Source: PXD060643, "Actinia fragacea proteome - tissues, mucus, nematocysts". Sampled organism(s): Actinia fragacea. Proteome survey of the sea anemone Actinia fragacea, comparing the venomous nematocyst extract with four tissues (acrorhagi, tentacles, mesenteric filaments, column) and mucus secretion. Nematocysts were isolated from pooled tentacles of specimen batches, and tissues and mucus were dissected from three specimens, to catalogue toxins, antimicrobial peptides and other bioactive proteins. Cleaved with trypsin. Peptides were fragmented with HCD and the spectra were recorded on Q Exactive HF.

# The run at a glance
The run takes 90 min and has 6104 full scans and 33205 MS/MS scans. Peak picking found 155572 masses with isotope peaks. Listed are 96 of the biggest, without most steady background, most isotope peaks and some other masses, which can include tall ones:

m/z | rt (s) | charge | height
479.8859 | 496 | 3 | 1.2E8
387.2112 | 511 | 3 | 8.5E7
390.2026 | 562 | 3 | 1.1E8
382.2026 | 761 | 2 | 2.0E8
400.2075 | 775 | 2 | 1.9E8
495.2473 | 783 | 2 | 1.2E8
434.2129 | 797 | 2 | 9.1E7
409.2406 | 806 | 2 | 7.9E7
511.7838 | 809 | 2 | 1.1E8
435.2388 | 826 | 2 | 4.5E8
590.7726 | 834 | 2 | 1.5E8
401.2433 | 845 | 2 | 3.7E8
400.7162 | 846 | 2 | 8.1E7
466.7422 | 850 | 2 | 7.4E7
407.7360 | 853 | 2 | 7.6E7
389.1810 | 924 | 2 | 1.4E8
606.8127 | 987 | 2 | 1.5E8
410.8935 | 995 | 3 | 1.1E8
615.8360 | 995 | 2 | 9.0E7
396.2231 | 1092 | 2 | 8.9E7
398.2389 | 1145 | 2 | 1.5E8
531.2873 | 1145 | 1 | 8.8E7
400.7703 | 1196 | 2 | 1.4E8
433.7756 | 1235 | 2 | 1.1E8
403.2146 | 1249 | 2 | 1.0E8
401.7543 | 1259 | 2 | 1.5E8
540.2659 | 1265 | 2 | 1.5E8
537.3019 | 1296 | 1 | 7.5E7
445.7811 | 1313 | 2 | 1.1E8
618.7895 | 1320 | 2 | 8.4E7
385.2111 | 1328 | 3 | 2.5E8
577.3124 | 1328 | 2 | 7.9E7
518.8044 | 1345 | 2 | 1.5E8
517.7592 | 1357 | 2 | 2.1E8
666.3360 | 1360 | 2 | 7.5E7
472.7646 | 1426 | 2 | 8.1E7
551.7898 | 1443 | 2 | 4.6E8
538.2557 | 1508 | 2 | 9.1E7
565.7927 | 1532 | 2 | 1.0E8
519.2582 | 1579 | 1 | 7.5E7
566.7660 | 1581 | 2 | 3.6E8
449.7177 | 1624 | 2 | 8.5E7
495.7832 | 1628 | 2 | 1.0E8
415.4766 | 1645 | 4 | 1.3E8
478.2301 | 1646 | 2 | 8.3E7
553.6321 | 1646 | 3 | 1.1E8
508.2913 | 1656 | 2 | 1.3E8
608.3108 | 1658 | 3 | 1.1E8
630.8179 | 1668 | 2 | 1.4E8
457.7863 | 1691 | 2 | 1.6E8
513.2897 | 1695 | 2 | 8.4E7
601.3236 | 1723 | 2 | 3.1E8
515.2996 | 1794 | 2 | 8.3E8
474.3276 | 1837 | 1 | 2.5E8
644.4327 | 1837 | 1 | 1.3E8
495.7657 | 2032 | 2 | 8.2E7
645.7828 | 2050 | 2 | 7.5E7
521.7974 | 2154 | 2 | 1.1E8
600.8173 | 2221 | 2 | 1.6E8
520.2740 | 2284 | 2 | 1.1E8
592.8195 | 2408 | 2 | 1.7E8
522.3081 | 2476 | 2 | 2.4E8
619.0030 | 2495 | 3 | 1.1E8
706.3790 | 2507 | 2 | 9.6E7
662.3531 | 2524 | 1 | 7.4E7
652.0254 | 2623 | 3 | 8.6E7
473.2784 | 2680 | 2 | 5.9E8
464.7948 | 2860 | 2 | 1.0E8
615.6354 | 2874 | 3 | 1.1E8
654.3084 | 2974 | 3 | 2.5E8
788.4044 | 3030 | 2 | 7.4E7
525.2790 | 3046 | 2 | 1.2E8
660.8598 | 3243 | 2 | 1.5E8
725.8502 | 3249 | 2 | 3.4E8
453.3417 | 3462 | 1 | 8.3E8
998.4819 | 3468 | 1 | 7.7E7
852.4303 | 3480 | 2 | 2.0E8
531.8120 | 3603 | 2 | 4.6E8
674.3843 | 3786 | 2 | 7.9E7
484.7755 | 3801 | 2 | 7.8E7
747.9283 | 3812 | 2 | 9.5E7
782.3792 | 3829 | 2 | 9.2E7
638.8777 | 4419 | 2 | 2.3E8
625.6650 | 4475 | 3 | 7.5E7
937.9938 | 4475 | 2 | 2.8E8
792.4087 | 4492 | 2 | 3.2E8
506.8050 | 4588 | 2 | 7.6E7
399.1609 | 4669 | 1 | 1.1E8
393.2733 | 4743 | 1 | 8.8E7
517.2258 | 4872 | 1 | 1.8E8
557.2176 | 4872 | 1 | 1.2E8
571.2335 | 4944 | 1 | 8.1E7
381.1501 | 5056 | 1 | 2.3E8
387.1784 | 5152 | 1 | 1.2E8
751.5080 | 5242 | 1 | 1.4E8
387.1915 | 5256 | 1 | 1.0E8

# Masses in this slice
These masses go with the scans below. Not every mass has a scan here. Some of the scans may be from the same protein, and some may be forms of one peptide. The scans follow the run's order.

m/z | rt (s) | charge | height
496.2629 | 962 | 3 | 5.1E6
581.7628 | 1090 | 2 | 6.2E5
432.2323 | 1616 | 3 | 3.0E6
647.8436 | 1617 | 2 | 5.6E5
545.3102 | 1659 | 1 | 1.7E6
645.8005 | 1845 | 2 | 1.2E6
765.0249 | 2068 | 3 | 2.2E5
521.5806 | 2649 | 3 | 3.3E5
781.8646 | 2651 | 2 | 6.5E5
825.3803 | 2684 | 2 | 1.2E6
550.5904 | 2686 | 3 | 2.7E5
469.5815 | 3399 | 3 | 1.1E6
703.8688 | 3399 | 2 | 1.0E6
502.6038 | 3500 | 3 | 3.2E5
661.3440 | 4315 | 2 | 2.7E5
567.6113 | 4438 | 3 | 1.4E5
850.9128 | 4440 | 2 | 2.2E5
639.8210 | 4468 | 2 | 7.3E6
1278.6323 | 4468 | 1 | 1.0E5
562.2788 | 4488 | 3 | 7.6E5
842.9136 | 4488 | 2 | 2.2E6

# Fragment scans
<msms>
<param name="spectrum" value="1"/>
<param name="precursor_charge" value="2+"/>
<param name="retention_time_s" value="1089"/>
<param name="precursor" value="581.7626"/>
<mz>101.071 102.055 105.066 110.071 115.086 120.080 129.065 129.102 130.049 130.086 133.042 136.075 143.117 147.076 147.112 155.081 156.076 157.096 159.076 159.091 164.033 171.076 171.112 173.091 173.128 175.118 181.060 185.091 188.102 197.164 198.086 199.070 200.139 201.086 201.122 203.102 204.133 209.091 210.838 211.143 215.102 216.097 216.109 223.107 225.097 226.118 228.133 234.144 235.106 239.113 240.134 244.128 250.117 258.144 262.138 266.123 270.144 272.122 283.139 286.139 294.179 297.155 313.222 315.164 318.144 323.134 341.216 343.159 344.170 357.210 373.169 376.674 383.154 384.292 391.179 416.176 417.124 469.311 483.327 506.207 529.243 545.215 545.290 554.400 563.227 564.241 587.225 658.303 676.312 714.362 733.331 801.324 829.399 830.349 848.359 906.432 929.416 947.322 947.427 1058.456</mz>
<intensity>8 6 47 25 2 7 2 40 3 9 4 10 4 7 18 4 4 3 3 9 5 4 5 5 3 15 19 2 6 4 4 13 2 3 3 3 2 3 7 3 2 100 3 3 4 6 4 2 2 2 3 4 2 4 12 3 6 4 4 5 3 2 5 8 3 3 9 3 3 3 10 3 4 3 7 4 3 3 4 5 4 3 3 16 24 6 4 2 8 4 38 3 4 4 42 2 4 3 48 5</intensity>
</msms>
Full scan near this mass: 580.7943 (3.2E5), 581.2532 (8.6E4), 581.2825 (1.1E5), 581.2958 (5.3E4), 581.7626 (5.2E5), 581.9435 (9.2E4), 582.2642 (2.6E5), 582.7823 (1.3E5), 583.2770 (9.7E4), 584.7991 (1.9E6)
Fragment annotation: 147.11 y1, 262.14 y2, 391.18 y3, 506.21 y4, 563.23 y5, 676.31 y6, 733.33 y7, 848.36 y8, 947.43 y9, 216.10 b2, 315.16 b3, 129.10 y1-H2O, 130.09 y1-NH3, 244.13 y2-H2O, 373.17 y3-H2O, 545.22 y5-H2O, 658.30 y6-H2O, 830.35 y8-H2O, 929.42 y9-H2O, 1058.46 y10-NH3, 529.24 y10-H2O++, 198.09 b2-H2O, 199.07 b2-NH3, 297.16 b3-H2O, 188.10 a2, 143.12 int(GL-CO), 171.11 int(GL), 200.14 int(QV-CO), 215.10 int(VD), 228.13 int(QV), 272.12 int(VDG), 286.14 int(DGL), 343.16 int(QVD), 417.12 int(GDED), 101.07 imm(Q), 102.06 imm(E)
What it could be:
  SQVDGLGDEDK - 0.99

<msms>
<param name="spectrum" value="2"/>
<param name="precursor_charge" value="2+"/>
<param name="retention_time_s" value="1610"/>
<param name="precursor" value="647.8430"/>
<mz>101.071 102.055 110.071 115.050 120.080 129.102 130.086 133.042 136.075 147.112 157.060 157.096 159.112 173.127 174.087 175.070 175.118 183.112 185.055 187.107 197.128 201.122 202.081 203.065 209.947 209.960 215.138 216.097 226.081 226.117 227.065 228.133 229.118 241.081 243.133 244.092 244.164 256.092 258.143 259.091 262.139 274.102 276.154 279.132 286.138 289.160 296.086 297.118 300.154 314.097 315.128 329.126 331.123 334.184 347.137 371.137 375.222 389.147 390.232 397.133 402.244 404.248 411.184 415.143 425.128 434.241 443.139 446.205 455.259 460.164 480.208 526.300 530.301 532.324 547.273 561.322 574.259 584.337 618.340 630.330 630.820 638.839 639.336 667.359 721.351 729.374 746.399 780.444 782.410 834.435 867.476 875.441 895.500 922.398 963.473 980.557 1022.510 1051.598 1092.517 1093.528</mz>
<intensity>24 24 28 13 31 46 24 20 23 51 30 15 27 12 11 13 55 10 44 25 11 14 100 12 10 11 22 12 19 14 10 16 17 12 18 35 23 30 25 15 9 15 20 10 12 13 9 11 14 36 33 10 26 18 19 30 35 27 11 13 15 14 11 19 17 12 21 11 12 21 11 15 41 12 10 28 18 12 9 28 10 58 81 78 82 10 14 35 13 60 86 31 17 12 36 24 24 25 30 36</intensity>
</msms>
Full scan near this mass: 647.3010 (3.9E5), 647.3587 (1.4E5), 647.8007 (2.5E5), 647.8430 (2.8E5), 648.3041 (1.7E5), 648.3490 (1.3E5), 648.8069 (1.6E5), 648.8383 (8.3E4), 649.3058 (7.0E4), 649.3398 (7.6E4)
Fragment annotation: 175.12 y1, 289.16 y2, 402.24 y3, 530.30 y4, 667.36 y5, 334.18 y5++, 780.44 y6, 867.48 y7, 434.24 y7++, 980.56 y8, 1051.60 y9, 526.30 y9++, 244.09 b2, 315.13 b3, 226.08 b2-H2O, 227.07 b2-NH3, 297.12 b3-H2O, 411.18 b4-NH3, 101.07 a1, 216.10 a2, 638.84 precursor-H2O++, 639.34 precursor-NH3++, 300.15 int(DAL), 110.07 imm(H)
What it could be:
  QDALSLHQLNR - 0.99

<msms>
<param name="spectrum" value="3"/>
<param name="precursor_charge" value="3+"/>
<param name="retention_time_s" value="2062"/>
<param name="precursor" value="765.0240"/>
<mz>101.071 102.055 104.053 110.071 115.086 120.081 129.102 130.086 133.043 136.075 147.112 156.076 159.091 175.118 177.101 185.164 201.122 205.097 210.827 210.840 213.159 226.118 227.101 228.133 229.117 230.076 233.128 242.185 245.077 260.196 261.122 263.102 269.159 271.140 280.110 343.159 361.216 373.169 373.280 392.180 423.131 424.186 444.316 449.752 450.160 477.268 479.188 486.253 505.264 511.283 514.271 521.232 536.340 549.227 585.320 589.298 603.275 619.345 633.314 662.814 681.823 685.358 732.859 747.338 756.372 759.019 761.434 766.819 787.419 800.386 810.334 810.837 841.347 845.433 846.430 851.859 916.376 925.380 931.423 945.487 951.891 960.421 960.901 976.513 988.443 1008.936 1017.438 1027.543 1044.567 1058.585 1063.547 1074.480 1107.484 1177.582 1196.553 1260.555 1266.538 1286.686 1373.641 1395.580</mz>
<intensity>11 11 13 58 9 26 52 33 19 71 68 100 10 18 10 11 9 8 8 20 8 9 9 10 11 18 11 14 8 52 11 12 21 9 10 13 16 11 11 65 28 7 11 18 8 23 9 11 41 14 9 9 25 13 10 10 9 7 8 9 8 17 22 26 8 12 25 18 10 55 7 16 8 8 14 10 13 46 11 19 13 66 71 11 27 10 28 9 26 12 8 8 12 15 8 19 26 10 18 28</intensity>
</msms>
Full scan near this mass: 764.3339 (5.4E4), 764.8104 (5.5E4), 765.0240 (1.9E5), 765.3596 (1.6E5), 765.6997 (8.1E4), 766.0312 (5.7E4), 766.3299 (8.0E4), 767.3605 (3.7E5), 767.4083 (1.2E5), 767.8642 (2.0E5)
Fragment annotation: 147.11 y1, 260.20 y2, 373.28 y3, 444.32 y4, 761.43 y7, 449.75 y8++, 1027.54 y9, 514.27 y9++, 681.82 y12++, 747.34 y13++, 685.36 b6, 800.39 b7, 931.42 b8, 988.44 b9, 1266.54 b11, 1395.58 b12, 766.82 b13++, 810.33 b14++, 925.38 b16++, 960.90 b17++, 1017.44 b18++, 129.10 y1-H2O, 130.09 y1-NH3, 242.19 y2-H2O, 505.26 y9-H2O++, 120.08 b2-NH3++, 392.18 b7-NH3++, 851.86 b15-H2O++, 916.38 b16-H2O++, 951.89 b17-H2O++, 1008.94 b18-NH3++, 759.02 precursor-H2O+++, 201.12 int(VT), 230.08 int(ND), 245.08 int(DE), 102.06 imm(E), 104.05 imm(M), 110.07 imm(H), 136.08 imm(Y)
What it could be:
  RVVTNDDMGYDEHSTEALIK - 0.90

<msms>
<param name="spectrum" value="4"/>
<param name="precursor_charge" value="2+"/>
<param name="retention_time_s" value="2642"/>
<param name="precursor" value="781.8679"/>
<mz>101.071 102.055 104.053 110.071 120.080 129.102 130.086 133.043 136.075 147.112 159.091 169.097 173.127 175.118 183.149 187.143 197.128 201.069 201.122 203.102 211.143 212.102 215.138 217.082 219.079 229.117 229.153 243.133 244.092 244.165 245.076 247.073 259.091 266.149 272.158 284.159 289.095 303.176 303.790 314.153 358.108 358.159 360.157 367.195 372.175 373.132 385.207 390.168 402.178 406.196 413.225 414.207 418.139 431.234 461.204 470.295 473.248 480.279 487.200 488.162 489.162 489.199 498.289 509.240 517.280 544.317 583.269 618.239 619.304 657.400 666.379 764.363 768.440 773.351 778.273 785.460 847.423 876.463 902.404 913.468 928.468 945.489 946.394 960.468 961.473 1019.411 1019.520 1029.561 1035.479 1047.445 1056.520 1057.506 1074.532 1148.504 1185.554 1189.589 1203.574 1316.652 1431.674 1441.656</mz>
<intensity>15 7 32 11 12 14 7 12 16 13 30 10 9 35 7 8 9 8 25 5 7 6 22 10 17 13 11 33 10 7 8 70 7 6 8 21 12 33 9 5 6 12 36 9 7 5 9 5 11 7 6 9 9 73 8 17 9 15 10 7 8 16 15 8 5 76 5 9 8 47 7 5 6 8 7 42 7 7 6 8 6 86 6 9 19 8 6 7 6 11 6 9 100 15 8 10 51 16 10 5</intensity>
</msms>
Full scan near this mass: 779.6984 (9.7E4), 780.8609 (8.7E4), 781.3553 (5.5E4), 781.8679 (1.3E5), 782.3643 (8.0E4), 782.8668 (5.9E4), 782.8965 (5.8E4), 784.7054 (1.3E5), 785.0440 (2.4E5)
Fragment annotation: 175.12 y1, 303.18 y2, 431.23 y3, 544.32 y4, 657.40 y5, 785.46 y6, 945.49 y7, 473.25 y7++, 1074.53 y8, 1203.57 y9, 1316.65 y10, 1431.67 y11, 247.07 b2, 360.16 b3, 489.20 b4, 618.24 b5, 778.27 b6, 1019.41 b8, 413.23 y3-H2O, 414.21 y3-NH3, 928.47 y7-NH3, 1056.52 y8-H2O, 1057.51 y8-NH3, 1185.55 y9-H2O, 219.08 a2, 461.20 a4, 773.35 precursor-NH3++, 201.12 int(DL-CO), 215.14 int(LE-CO), 229.12 int(DL), 243.13 int(LE), 259.09 int(EE), 289.10 int(C(cam)Q), 358.16 int(DLE), 372.18 int(LEE), 402.18 int(C(cam)QI), 418.14 int(EC(cam)Q), 487.20 int(DLEE), 101.07 imm(Q), 102.06 imm(E), 104.05 imm(M), 133.04 imm(C(cam))
What it could be:
  MDLEEC(cam)QIIQQR - 0.99

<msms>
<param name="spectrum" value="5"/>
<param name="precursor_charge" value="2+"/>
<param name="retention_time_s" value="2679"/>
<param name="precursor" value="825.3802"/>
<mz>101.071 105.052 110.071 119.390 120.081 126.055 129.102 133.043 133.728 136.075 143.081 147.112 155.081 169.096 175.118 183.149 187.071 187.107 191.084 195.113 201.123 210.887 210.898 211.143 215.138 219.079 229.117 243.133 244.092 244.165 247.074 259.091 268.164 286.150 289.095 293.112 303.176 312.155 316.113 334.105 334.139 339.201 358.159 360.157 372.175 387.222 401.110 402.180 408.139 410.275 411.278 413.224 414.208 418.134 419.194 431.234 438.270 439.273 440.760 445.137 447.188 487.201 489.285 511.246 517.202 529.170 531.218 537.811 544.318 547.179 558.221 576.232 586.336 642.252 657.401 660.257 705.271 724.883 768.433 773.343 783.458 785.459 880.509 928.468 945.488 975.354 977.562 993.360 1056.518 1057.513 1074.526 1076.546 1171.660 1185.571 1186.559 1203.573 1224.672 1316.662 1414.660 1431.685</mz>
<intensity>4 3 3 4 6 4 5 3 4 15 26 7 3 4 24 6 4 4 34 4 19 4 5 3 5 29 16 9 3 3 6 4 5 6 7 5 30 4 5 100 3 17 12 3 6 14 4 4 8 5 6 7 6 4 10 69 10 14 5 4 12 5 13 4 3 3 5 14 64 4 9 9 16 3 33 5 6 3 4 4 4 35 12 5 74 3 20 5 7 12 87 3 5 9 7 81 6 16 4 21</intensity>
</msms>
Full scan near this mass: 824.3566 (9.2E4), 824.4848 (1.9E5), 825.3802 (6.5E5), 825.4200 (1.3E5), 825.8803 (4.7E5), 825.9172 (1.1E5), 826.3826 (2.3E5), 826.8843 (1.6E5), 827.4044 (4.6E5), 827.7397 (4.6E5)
Against scan 4, this peptide measures about 87.02 Da heavier. The peaks in common include that scan's y4, y5, y6, y7, y8, y9, y10 and y11. Shifted by that mass: that scan's b2 to 334.11 (b3 here), b3 to 447.19 (b4 here), b4 to 576.23 (b5 here), b5 to 705.27 (b6 here).
Fragment annotation: 175.12 y1, 303.18 y2, 431.23 y3, 544.32 y4, 657.40 y5, 785.46 y6, 945.49 y7, 1074.53 y8, 1203.57 y9, 1316.66 y10, 1431.69 y11, 219.08 b2, 334.11 b3, 447.19 b4, 576.23 b5, 705.27 b6, 993.36 b8, 286.15 y2-NH3, 413.22 y3-H2O, 414.21 y3-NH3, 768.43 y6-NH3, 928.47 y7-NH3, 1056.52 y8-H2O, 1057.51 y8-NH3, 1185.57 y9-H2O, 1414.66 y11-NH3, 558.22 b5-H2O, 975.35 b8-H2O, 191.08 a2, 419.19 a4, 201.12 int(DL-CO), 215.14 int(LE-CO), 229.12 int(DL), 243.13 int(LE), 247.07 int(MD), 259.09 int(EE), 289.10 int(C(cam)Q), 358.16 int(DLE), 360.16 int(MDL), 372.18 int(LEE), 402.18 int(C(cam)QI), 418.13 int(EC(cam)Q), 487.20 int(DLEE), 531.22 int(EC(cam)QI), 547.18 int(EEC(cam)Q), 101.07 imm(Q), 133.04 imm(C(cam))
What it could be:
  SMDLEEC(cam)QIIQQR - 0.99

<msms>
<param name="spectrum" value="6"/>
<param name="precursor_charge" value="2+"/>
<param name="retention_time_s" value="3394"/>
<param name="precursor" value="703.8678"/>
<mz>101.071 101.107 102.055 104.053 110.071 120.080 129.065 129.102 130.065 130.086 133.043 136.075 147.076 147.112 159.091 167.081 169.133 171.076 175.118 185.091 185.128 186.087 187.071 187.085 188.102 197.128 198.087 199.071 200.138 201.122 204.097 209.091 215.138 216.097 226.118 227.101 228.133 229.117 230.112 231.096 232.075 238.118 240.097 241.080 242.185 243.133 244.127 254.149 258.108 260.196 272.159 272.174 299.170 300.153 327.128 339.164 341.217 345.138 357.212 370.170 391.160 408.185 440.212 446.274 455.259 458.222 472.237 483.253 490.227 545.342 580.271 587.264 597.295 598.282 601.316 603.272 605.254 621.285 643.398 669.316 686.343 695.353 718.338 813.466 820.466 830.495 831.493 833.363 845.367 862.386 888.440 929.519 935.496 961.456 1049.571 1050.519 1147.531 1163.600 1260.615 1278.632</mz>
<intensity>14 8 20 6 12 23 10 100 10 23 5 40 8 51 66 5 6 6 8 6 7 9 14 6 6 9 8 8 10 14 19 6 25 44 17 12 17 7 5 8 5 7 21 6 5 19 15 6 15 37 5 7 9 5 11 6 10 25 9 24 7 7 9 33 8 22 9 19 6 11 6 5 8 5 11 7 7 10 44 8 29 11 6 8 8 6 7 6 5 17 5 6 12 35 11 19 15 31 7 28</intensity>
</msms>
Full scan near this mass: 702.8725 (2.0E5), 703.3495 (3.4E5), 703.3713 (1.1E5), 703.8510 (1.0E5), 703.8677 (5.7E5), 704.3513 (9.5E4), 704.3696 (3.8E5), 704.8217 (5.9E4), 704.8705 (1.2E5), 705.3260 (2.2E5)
Fragment annotation: 147.11 y1, 260.20 y2, 446.27 y3, 545.34 y4, 820.47 y6, 935.50 y7, 1050.52 y8, 1163.60 y9, 1278.63 y10, 244.13 b2, 357.21 b3, 472.24 b4, 587.26 b5, 862.39 b7, 961.46 b8, 1147.53 b9, 1260.62 b10, 129.10 y1-H2O, 130.09 y1-NH3, 242.19 y2-H2O, 226.12 b2-H2O, 227.10 b2-NH3, 845.37 b7-NH3, 101.11 a1, 695.35 precursor-NH3++, 391.16 int(DFQ), 490.23 int(DFQV), 101.07 imm(Q), 120.08 imm(F), 159.09 imm(W)
What it could be:
  KDLDDFQVWLK - 0.99

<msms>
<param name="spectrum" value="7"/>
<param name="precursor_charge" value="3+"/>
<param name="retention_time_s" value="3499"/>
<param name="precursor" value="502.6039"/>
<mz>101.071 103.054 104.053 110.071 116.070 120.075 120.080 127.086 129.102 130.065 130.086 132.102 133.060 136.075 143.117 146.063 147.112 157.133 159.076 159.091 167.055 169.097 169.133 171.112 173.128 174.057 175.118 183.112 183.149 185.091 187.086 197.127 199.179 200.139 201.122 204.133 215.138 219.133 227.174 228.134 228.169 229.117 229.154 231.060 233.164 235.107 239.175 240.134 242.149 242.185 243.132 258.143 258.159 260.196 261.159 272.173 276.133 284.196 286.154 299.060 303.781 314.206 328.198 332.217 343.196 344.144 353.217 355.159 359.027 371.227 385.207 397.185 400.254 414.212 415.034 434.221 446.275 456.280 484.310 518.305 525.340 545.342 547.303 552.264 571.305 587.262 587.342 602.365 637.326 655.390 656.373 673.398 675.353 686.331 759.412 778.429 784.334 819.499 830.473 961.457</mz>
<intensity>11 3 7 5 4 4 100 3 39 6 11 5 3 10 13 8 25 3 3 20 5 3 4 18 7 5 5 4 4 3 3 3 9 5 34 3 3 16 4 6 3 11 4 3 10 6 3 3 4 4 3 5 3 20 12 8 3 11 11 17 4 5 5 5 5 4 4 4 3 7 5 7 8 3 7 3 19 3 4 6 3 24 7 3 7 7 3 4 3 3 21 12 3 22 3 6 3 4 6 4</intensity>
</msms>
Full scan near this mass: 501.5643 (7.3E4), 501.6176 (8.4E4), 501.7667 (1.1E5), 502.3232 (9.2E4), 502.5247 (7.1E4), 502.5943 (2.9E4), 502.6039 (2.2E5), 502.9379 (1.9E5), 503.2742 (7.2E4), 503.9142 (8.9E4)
Against scan 6, the neutral mass is about 99.07 Da heavier. Shared peaks include scan 6's y1, y2, y3 and y4. Shifted by that mass: scan 6's b2 to 343.20 (b3 here), b3 to 456.28 (b4 here), b4 to 571.31 (b5 here), b5 to 686.33 (b6 here), b7 to 961.46 (b8 here).
Fragment annotation: 147.11 y1, 260.20 y2, 446.28 y3, 545.34 y4, 673.40 y5, 228.17 b2, 343.20 b3, 456.28 b4, 571.31 b5, 286.15 b5++, 686.33 b6, 961.46 b8, 129.10 y1-H2O, 130.09 y1-NH3, 242.19 y2-H2O, 656.37 y5-NH3, 344.14 int(DLD), 414.21 int(QVW), 101.07 imm(Q), 120.08 imm(F), 159.09 imm(W)
What it could be:
  VKDLDDFQVWLK - 0.99

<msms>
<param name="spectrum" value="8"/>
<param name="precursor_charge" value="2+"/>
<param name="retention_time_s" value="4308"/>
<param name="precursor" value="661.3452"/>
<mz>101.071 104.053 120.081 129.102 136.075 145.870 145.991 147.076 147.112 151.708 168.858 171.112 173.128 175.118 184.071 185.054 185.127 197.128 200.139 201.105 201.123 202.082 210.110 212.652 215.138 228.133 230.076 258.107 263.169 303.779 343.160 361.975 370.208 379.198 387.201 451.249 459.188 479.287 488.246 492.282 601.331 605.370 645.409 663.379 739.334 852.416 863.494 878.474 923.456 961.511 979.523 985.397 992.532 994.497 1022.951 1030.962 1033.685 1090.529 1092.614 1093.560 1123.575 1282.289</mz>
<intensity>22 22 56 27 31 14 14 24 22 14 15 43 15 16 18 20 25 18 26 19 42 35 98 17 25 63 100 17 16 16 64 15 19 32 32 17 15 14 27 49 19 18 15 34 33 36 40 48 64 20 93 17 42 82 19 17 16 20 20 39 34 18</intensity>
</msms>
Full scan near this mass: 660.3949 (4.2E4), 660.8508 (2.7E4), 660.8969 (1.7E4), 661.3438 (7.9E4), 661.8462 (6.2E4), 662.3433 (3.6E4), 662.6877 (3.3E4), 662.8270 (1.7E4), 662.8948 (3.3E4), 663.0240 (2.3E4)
Fragment annotation: 147.11 y1, 379.20 y3, 492.28 y4, 605.37 y5, 878.47 y7, 979.52 y8, 1092.61 y9, 230.08 b2, 343.16 b3, 129.10 y1-H2O, 961.51 y8-H2O, 202.08 a2, 387.20 int(SWL), 488.25 int(ITSW), 104.05 imm(M)
What it could be:
  NDITSWLLMTK - 0.99

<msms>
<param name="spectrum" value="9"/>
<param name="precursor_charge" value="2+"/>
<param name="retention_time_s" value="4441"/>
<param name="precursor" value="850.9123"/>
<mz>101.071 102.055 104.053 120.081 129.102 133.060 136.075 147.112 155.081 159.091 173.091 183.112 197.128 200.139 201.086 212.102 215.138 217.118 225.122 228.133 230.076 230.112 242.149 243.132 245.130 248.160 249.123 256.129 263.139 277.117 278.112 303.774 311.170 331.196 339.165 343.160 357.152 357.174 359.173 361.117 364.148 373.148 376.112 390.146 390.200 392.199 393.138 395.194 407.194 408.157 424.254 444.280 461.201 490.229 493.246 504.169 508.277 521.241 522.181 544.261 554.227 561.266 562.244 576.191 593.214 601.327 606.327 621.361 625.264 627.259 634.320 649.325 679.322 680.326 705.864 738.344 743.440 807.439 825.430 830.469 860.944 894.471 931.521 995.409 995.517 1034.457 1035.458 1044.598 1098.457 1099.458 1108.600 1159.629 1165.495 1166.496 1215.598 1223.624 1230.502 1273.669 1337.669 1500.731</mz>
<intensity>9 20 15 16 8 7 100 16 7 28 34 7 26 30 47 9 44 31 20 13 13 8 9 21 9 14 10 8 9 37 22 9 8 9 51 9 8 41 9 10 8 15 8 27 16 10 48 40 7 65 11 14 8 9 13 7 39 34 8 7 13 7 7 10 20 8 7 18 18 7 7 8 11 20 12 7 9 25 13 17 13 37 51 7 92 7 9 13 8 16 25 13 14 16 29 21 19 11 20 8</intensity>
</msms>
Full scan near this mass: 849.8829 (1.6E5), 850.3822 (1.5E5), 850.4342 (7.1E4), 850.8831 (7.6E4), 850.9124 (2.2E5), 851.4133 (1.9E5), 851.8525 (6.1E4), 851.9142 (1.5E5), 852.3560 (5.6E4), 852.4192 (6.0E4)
Fragment annotation: 147.11 y1, 248.16 y2, 395.19 y3, 508.28 y4, 621.36 y5, 807.44 y6, 894.47 y7, 995.52 y8, 1108.60 y9, 1223.62 y10, 1337.67 y11, 1500.73 y12, 201.09 b2, 364.15 b3, 593.21 b5, 129.10 y1-H2O, 331.20 y3-CH4SO, 444.28 y4-CH4SO, 743.44 y6-CH4SO, 830.47 y7-CH4SO, 931.52 y8-CH4SO, 1044.60 y9-CH4SO, 1159.63 y10-CH4SO, 1273.67 y11-CH4SO, 576.19 b5-NH3, 173.09 a2, 343.16 int(NDI), 393.14 int(YND), 522.18 int(EYND), 102.06 imm(E), 104.05 imm(M), 136.08 imm(Y), 159.09 imm(W)
What it could be:
  AEYNDITSWLLM(ox)TK - 0.99

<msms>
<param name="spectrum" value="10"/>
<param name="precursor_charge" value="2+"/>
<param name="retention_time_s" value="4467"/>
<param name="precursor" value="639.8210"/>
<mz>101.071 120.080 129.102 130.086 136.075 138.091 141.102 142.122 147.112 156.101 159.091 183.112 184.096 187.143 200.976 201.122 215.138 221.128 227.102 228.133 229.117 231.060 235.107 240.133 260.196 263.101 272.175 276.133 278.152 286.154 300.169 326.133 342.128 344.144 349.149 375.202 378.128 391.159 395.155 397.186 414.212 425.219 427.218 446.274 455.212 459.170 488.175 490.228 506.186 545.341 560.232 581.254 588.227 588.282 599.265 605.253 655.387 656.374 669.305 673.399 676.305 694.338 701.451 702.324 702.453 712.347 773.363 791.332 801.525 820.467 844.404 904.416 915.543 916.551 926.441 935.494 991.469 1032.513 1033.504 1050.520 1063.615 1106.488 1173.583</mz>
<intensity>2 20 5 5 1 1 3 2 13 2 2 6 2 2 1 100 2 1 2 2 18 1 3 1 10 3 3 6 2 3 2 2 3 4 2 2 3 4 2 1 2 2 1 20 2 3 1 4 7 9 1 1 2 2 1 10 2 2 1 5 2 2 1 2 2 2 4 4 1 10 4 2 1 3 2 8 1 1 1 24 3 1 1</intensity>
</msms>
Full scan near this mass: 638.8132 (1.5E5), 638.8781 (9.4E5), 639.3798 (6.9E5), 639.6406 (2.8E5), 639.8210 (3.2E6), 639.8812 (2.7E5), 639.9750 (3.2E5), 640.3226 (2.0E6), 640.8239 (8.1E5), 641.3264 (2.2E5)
Against scan 6, the neutral mass is about 128.09 Da lighter. The peaks in common include scan 6's y1, y2, y3, y4, y6, y7 and y8. Shifted by that mass: that scan's b3 to 229.12 (b2 here), b4 to 344.14 (b3 here), b5 to 459.17 (b4 here).
Fragment annotation: 147.11 y1, 260.20 y2, 446.27 y3, 545.34 y4, 673.40 y5, 820.47 y6, 935.49 y7, 1050.52 y8, 229.12 b2, 344.14 b3, 459.17 b4, 129.10 y1-H2O, 130.09 y1-NH3, 656.37 y5-NH3, 1032.51 y8-H2O, 326.13 b3-H2O, 588.23 b5-H2O, 201.12 a2, 228.13 int(QV), 231.06 int(DD), 235.11 int(DF-CO), 263.10 int(DF), 272.18 int(WL-CO), 276.13 int(FQ), 286.15 int(VW), 300.17 int(WL), 375.20 int(FQV), 378.13 int(DDF), 391.16 int(DFQ), 414.21 int(QVW), 490.23 int(DFQV), 506.19 int(DDFQ), 101.07 imm(Q), 120.08 imm(F), 159.09 imm(W)
What it could be:
  DLDDFQVWLK - 0.99

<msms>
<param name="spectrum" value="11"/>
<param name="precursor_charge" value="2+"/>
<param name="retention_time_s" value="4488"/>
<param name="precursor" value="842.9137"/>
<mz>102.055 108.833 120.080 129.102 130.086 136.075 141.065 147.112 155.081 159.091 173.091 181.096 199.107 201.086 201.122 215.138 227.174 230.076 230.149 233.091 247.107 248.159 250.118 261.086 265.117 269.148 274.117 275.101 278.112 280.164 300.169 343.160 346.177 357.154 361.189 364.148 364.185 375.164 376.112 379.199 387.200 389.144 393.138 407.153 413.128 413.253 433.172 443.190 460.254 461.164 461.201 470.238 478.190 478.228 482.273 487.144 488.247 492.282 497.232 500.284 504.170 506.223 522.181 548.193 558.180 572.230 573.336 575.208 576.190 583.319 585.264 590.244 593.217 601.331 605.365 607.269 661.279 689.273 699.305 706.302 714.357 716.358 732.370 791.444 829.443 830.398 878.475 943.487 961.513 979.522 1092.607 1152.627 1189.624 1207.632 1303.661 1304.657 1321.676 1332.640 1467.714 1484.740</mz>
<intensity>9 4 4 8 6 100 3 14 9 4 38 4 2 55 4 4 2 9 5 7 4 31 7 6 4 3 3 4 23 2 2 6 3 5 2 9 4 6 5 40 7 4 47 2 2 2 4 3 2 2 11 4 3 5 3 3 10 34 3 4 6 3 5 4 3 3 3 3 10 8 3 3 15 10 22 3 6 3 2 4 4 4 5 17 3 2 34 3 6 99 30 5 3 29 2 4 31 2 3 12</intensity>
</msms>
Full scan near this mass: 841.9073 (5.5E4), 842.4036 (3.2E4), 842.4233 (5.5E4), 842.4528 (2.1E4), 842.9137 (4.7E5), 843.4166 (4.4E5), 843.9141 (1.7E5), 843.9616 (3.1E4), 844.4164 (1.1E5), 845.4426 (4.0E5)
Relative to scan 9, this peptide measures about 16.00 Da lighter. The peaks in common include scan 9's b2, b3, b5, y1 and y2. Moved by the same mass: scan 9's y3 to 379.20, y4 to 492.28, y5 to 605.37, y6 to 791.44, y7 to 878.48.
Fragment annotation: 147.11 y1, 248.16 y2, 379.20 y3, 492.28 y4, 605.37 y5, 791.44 y6, 878.48 y7, 979.52 y8, 1092.61 y9, 1207.63 y10, 1321.68 y11, 1484.74 y12, 201.09 b2, 364.15 b3, 478.19 b4, 593.22 b5, 706.30 b6, 129.10 y1-H2O, 130.09 y1-NH3, 230.15 y2-H2O, 361.19 y3-H2O, 961.51 y8-H2O, 1189.62 y10-H2O, 1303.66 y11-H2O, 1304.66 y11-NH3, 1467.71 y12-NH3, 461.16 b4-NH3, 575.21 b5-H2O, 576.19 b5-NH3, 689.27 b6-NH3, 173.09 a2, 215.14 int(IT), 227.17 int(LL), 230.08 int(ND), 250.12 int(YN-CO), 274.12 int(SW), 278.11 int(YN), 300.17 int(WL), 343.16 int(NDI), 346.18 int(LMT), 357.15 int(TSW-H2O), 375.16 int(TSW), 387.20 int(SWL), 389.14 int(EYN-H2O), 393.14 int(YND), 407.15 int(EYN), 413.25 int(WLL), 488.25 int(ITSW), 500.28 int(SWLL), 506.22 int(YNDI), 522.18 int(EYND), 102.06 imm(E), 136.08 imm(Y), 159.09 imm(W)
What it could be:
  AEYNDITSWLLMTK - 0.99

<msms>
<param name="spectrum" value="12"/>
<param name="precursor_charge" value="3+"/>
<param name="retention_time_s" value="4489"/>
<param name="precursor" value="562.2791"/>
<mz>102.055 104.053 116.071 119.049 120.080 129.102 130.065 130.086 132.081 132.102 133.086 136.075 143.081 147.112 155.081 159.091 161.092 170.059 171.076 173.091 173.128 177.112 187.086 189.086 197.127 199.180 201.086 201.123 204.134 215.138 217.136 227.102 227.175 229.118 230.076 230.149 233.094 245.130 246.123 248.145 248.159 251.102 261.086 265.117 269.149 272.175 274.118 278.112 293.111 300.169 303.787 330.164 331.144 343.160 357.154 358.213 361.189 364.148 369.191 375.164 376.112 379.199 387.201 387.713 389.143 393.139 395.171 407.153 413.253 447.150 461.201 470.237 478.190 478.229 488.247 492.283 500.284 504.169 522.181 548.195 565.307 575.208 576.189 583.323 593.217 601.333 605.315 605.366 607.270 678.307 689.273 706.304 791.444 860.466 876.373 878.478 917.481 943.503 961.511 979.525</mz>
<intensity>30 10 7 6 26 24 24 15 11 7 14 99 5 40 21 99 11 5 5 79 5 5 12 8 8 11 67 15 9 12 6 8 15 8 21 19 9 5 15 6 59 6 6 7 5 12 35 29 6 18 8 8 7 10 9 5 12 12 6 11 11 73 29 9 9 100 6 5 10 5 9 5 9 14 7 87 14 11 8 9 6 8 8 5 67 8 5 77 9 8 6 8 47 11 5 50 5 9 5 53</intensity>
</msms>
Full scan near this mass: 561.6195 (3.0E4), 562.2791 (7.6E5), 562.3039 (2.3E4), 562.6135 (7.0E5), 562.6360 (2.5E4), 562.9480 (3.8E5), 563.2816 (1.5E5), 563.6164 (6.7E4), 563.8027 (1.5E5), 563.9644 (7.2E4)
Same neutral mass as scan 11, in a different charge state and at about the same time. Recurring here: that scan's y1, y2, y3, y4, y5, y6, y7 and y8.
Fragment annotation: 147.11 y1, 248.16 y2, 379.20 y3, 492.28 y4, 605.37 y5, 791.44 y6, 878.48 y7, 979.53 y8, 201.09 b2, 364.15 b3, 478.19 b4, 593.22 b5, 706.30 b6, 129.10 y1-H2O, 130.09 y1-NH3, 230.15 y2-H2O, 116.07 y2-NH3++, 361.19 y3-H2O, 387.71 y6-NH3++, 860.47 y7-H2O, 961.51 y8-H2O, 575.21 b5-H2O, 576.19 b5-NH3, 689.27 b6-NH3, 876.37 b8-H2O, 173.09 a2, 678.31 a6, 161.09 int(TS-CO), 171.08 int(TS-H2O), 189.09 int(TS), 197.13 int(IT-H2O), 199.18 int(LL-CO), 201.12 int(DI-CO), 215.14 int(IT), 217.14 int(LM-CO), 227.18 int(LL), 229.12 int(DI), 230.08 int(ND), 233.09 int(MT), 245.13 int(LM), 246.12 int(SW-CO), 265.12 int(EY-CO), 272.18 int(WL-CO), 274.12 int(SW), 278.11 int(YN), 293.11 int(EY), 300.17 int(WL), 330.16 int(DIT), 343.16 int(NDI), 357.15 int(TSW-H2O), 358.21 int(LLM), 369.19 int(SWL-H2O), 375.16 int(TSW), 387.20 int(SWL), 389.14 int(EYN-H2O), 393.14 int(YND), 407.15 int(EYN), 413.25 int(WLL), 488.25 int(ITSW), 500.28 int(SWLL), 522.18 int(EYND), 102.06 imm(E), 104.05 imm(M), 136.08 imm(Y), 159.09 imm(W)
What it could be:
  AEYNDITSWLLMTK - 0.99

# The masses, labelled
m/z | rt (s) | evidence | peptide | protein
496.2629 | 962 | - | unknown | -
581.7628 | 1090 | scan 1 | SQVDGLGDEDK | Spectrin beta chain (A0A6P8HCV3)
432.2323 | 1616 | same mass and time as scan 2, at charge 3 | QDALSLHQLNR | Spectrin beta chain (A0A6P8HCV3)
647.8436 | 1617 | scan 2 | QDALSLHQLNR | Spectrin beta chain (A0A6P8HCV3)
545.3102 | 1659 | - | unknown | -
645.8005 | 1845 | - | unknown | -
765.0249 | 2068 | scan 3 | RVVTNDDMGYDEHSTEALIK | Spectrin beta chain (A0A6P8HCV3)
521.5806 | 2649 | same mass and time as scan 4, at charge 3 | MDLEEC(cam)QIIQQR | Spectrin beta chain (A0A6P8HCV3)
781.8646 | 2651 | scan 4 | MDLEEC(cam)QIIQQR | Spectrin beta chain (A0A6P8HCV3)
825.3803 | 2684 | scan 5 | SMDLEEC(cam)QIIQQR | Spectrin beta chain (A0A6P8HCV3)
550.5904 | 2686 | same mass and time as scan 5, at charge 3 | SMDLEEC(cam)QIIQQR | Spectrin beta chain (A0A6P8HCV3)
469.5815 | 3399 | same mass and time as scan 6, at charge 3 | KDLDDFQVWLK | Spectrin beta chain (A0A6P8HCV3)
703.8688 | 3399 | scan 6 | KDLDDFQVWLK | Spectrin beta chain (A0A6P8HCV3)
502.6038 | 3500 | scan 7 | VKDLDDFQVWLK | Spectrin beta chain (A0A6P8HCV3)
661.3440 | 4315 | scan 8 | NDITSWLLMTK | Spectrin beta chain (A0A6P8HCV3)
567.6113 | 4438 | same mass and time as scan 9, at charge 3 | AEYNDITSWLLM(ox)TK | Spectrin beta chain (A0A6P8HCV3)
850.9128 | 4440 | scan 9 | AEYNDITSWLLM(ox)TK | Spectrin beta chain (A0A6P8HCV3)
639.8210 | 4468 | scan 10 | DLDDFQVWLK | Spectrin beta chain (A0A6P8HCV3)
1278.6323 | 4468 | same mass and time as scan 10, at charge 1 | DLDDFQVWLK | Spectrin beta chain (A0A6P8HCV3)
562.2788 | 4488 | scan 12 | AEYNDITSWLLMTK | Spectrin beta chain (A0A6P8HCV3)
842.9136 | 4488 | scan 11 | AEYNDITSWLLMTK | Spectrin beta chain (A0A6P8HCV3)

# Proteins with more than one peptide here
- Scans 1, 2, 3, 4, 5, 6, 7, 8, 9, 10, 11 and 12: 10 peptides of Spectrin beta chain (LOC116290061, A0A6P8HCV3, Actinia tenebrosa). These scans cover residues 789-822, 843-853, 884-894, 919-931 and 1113-1124 of its 2363 residues.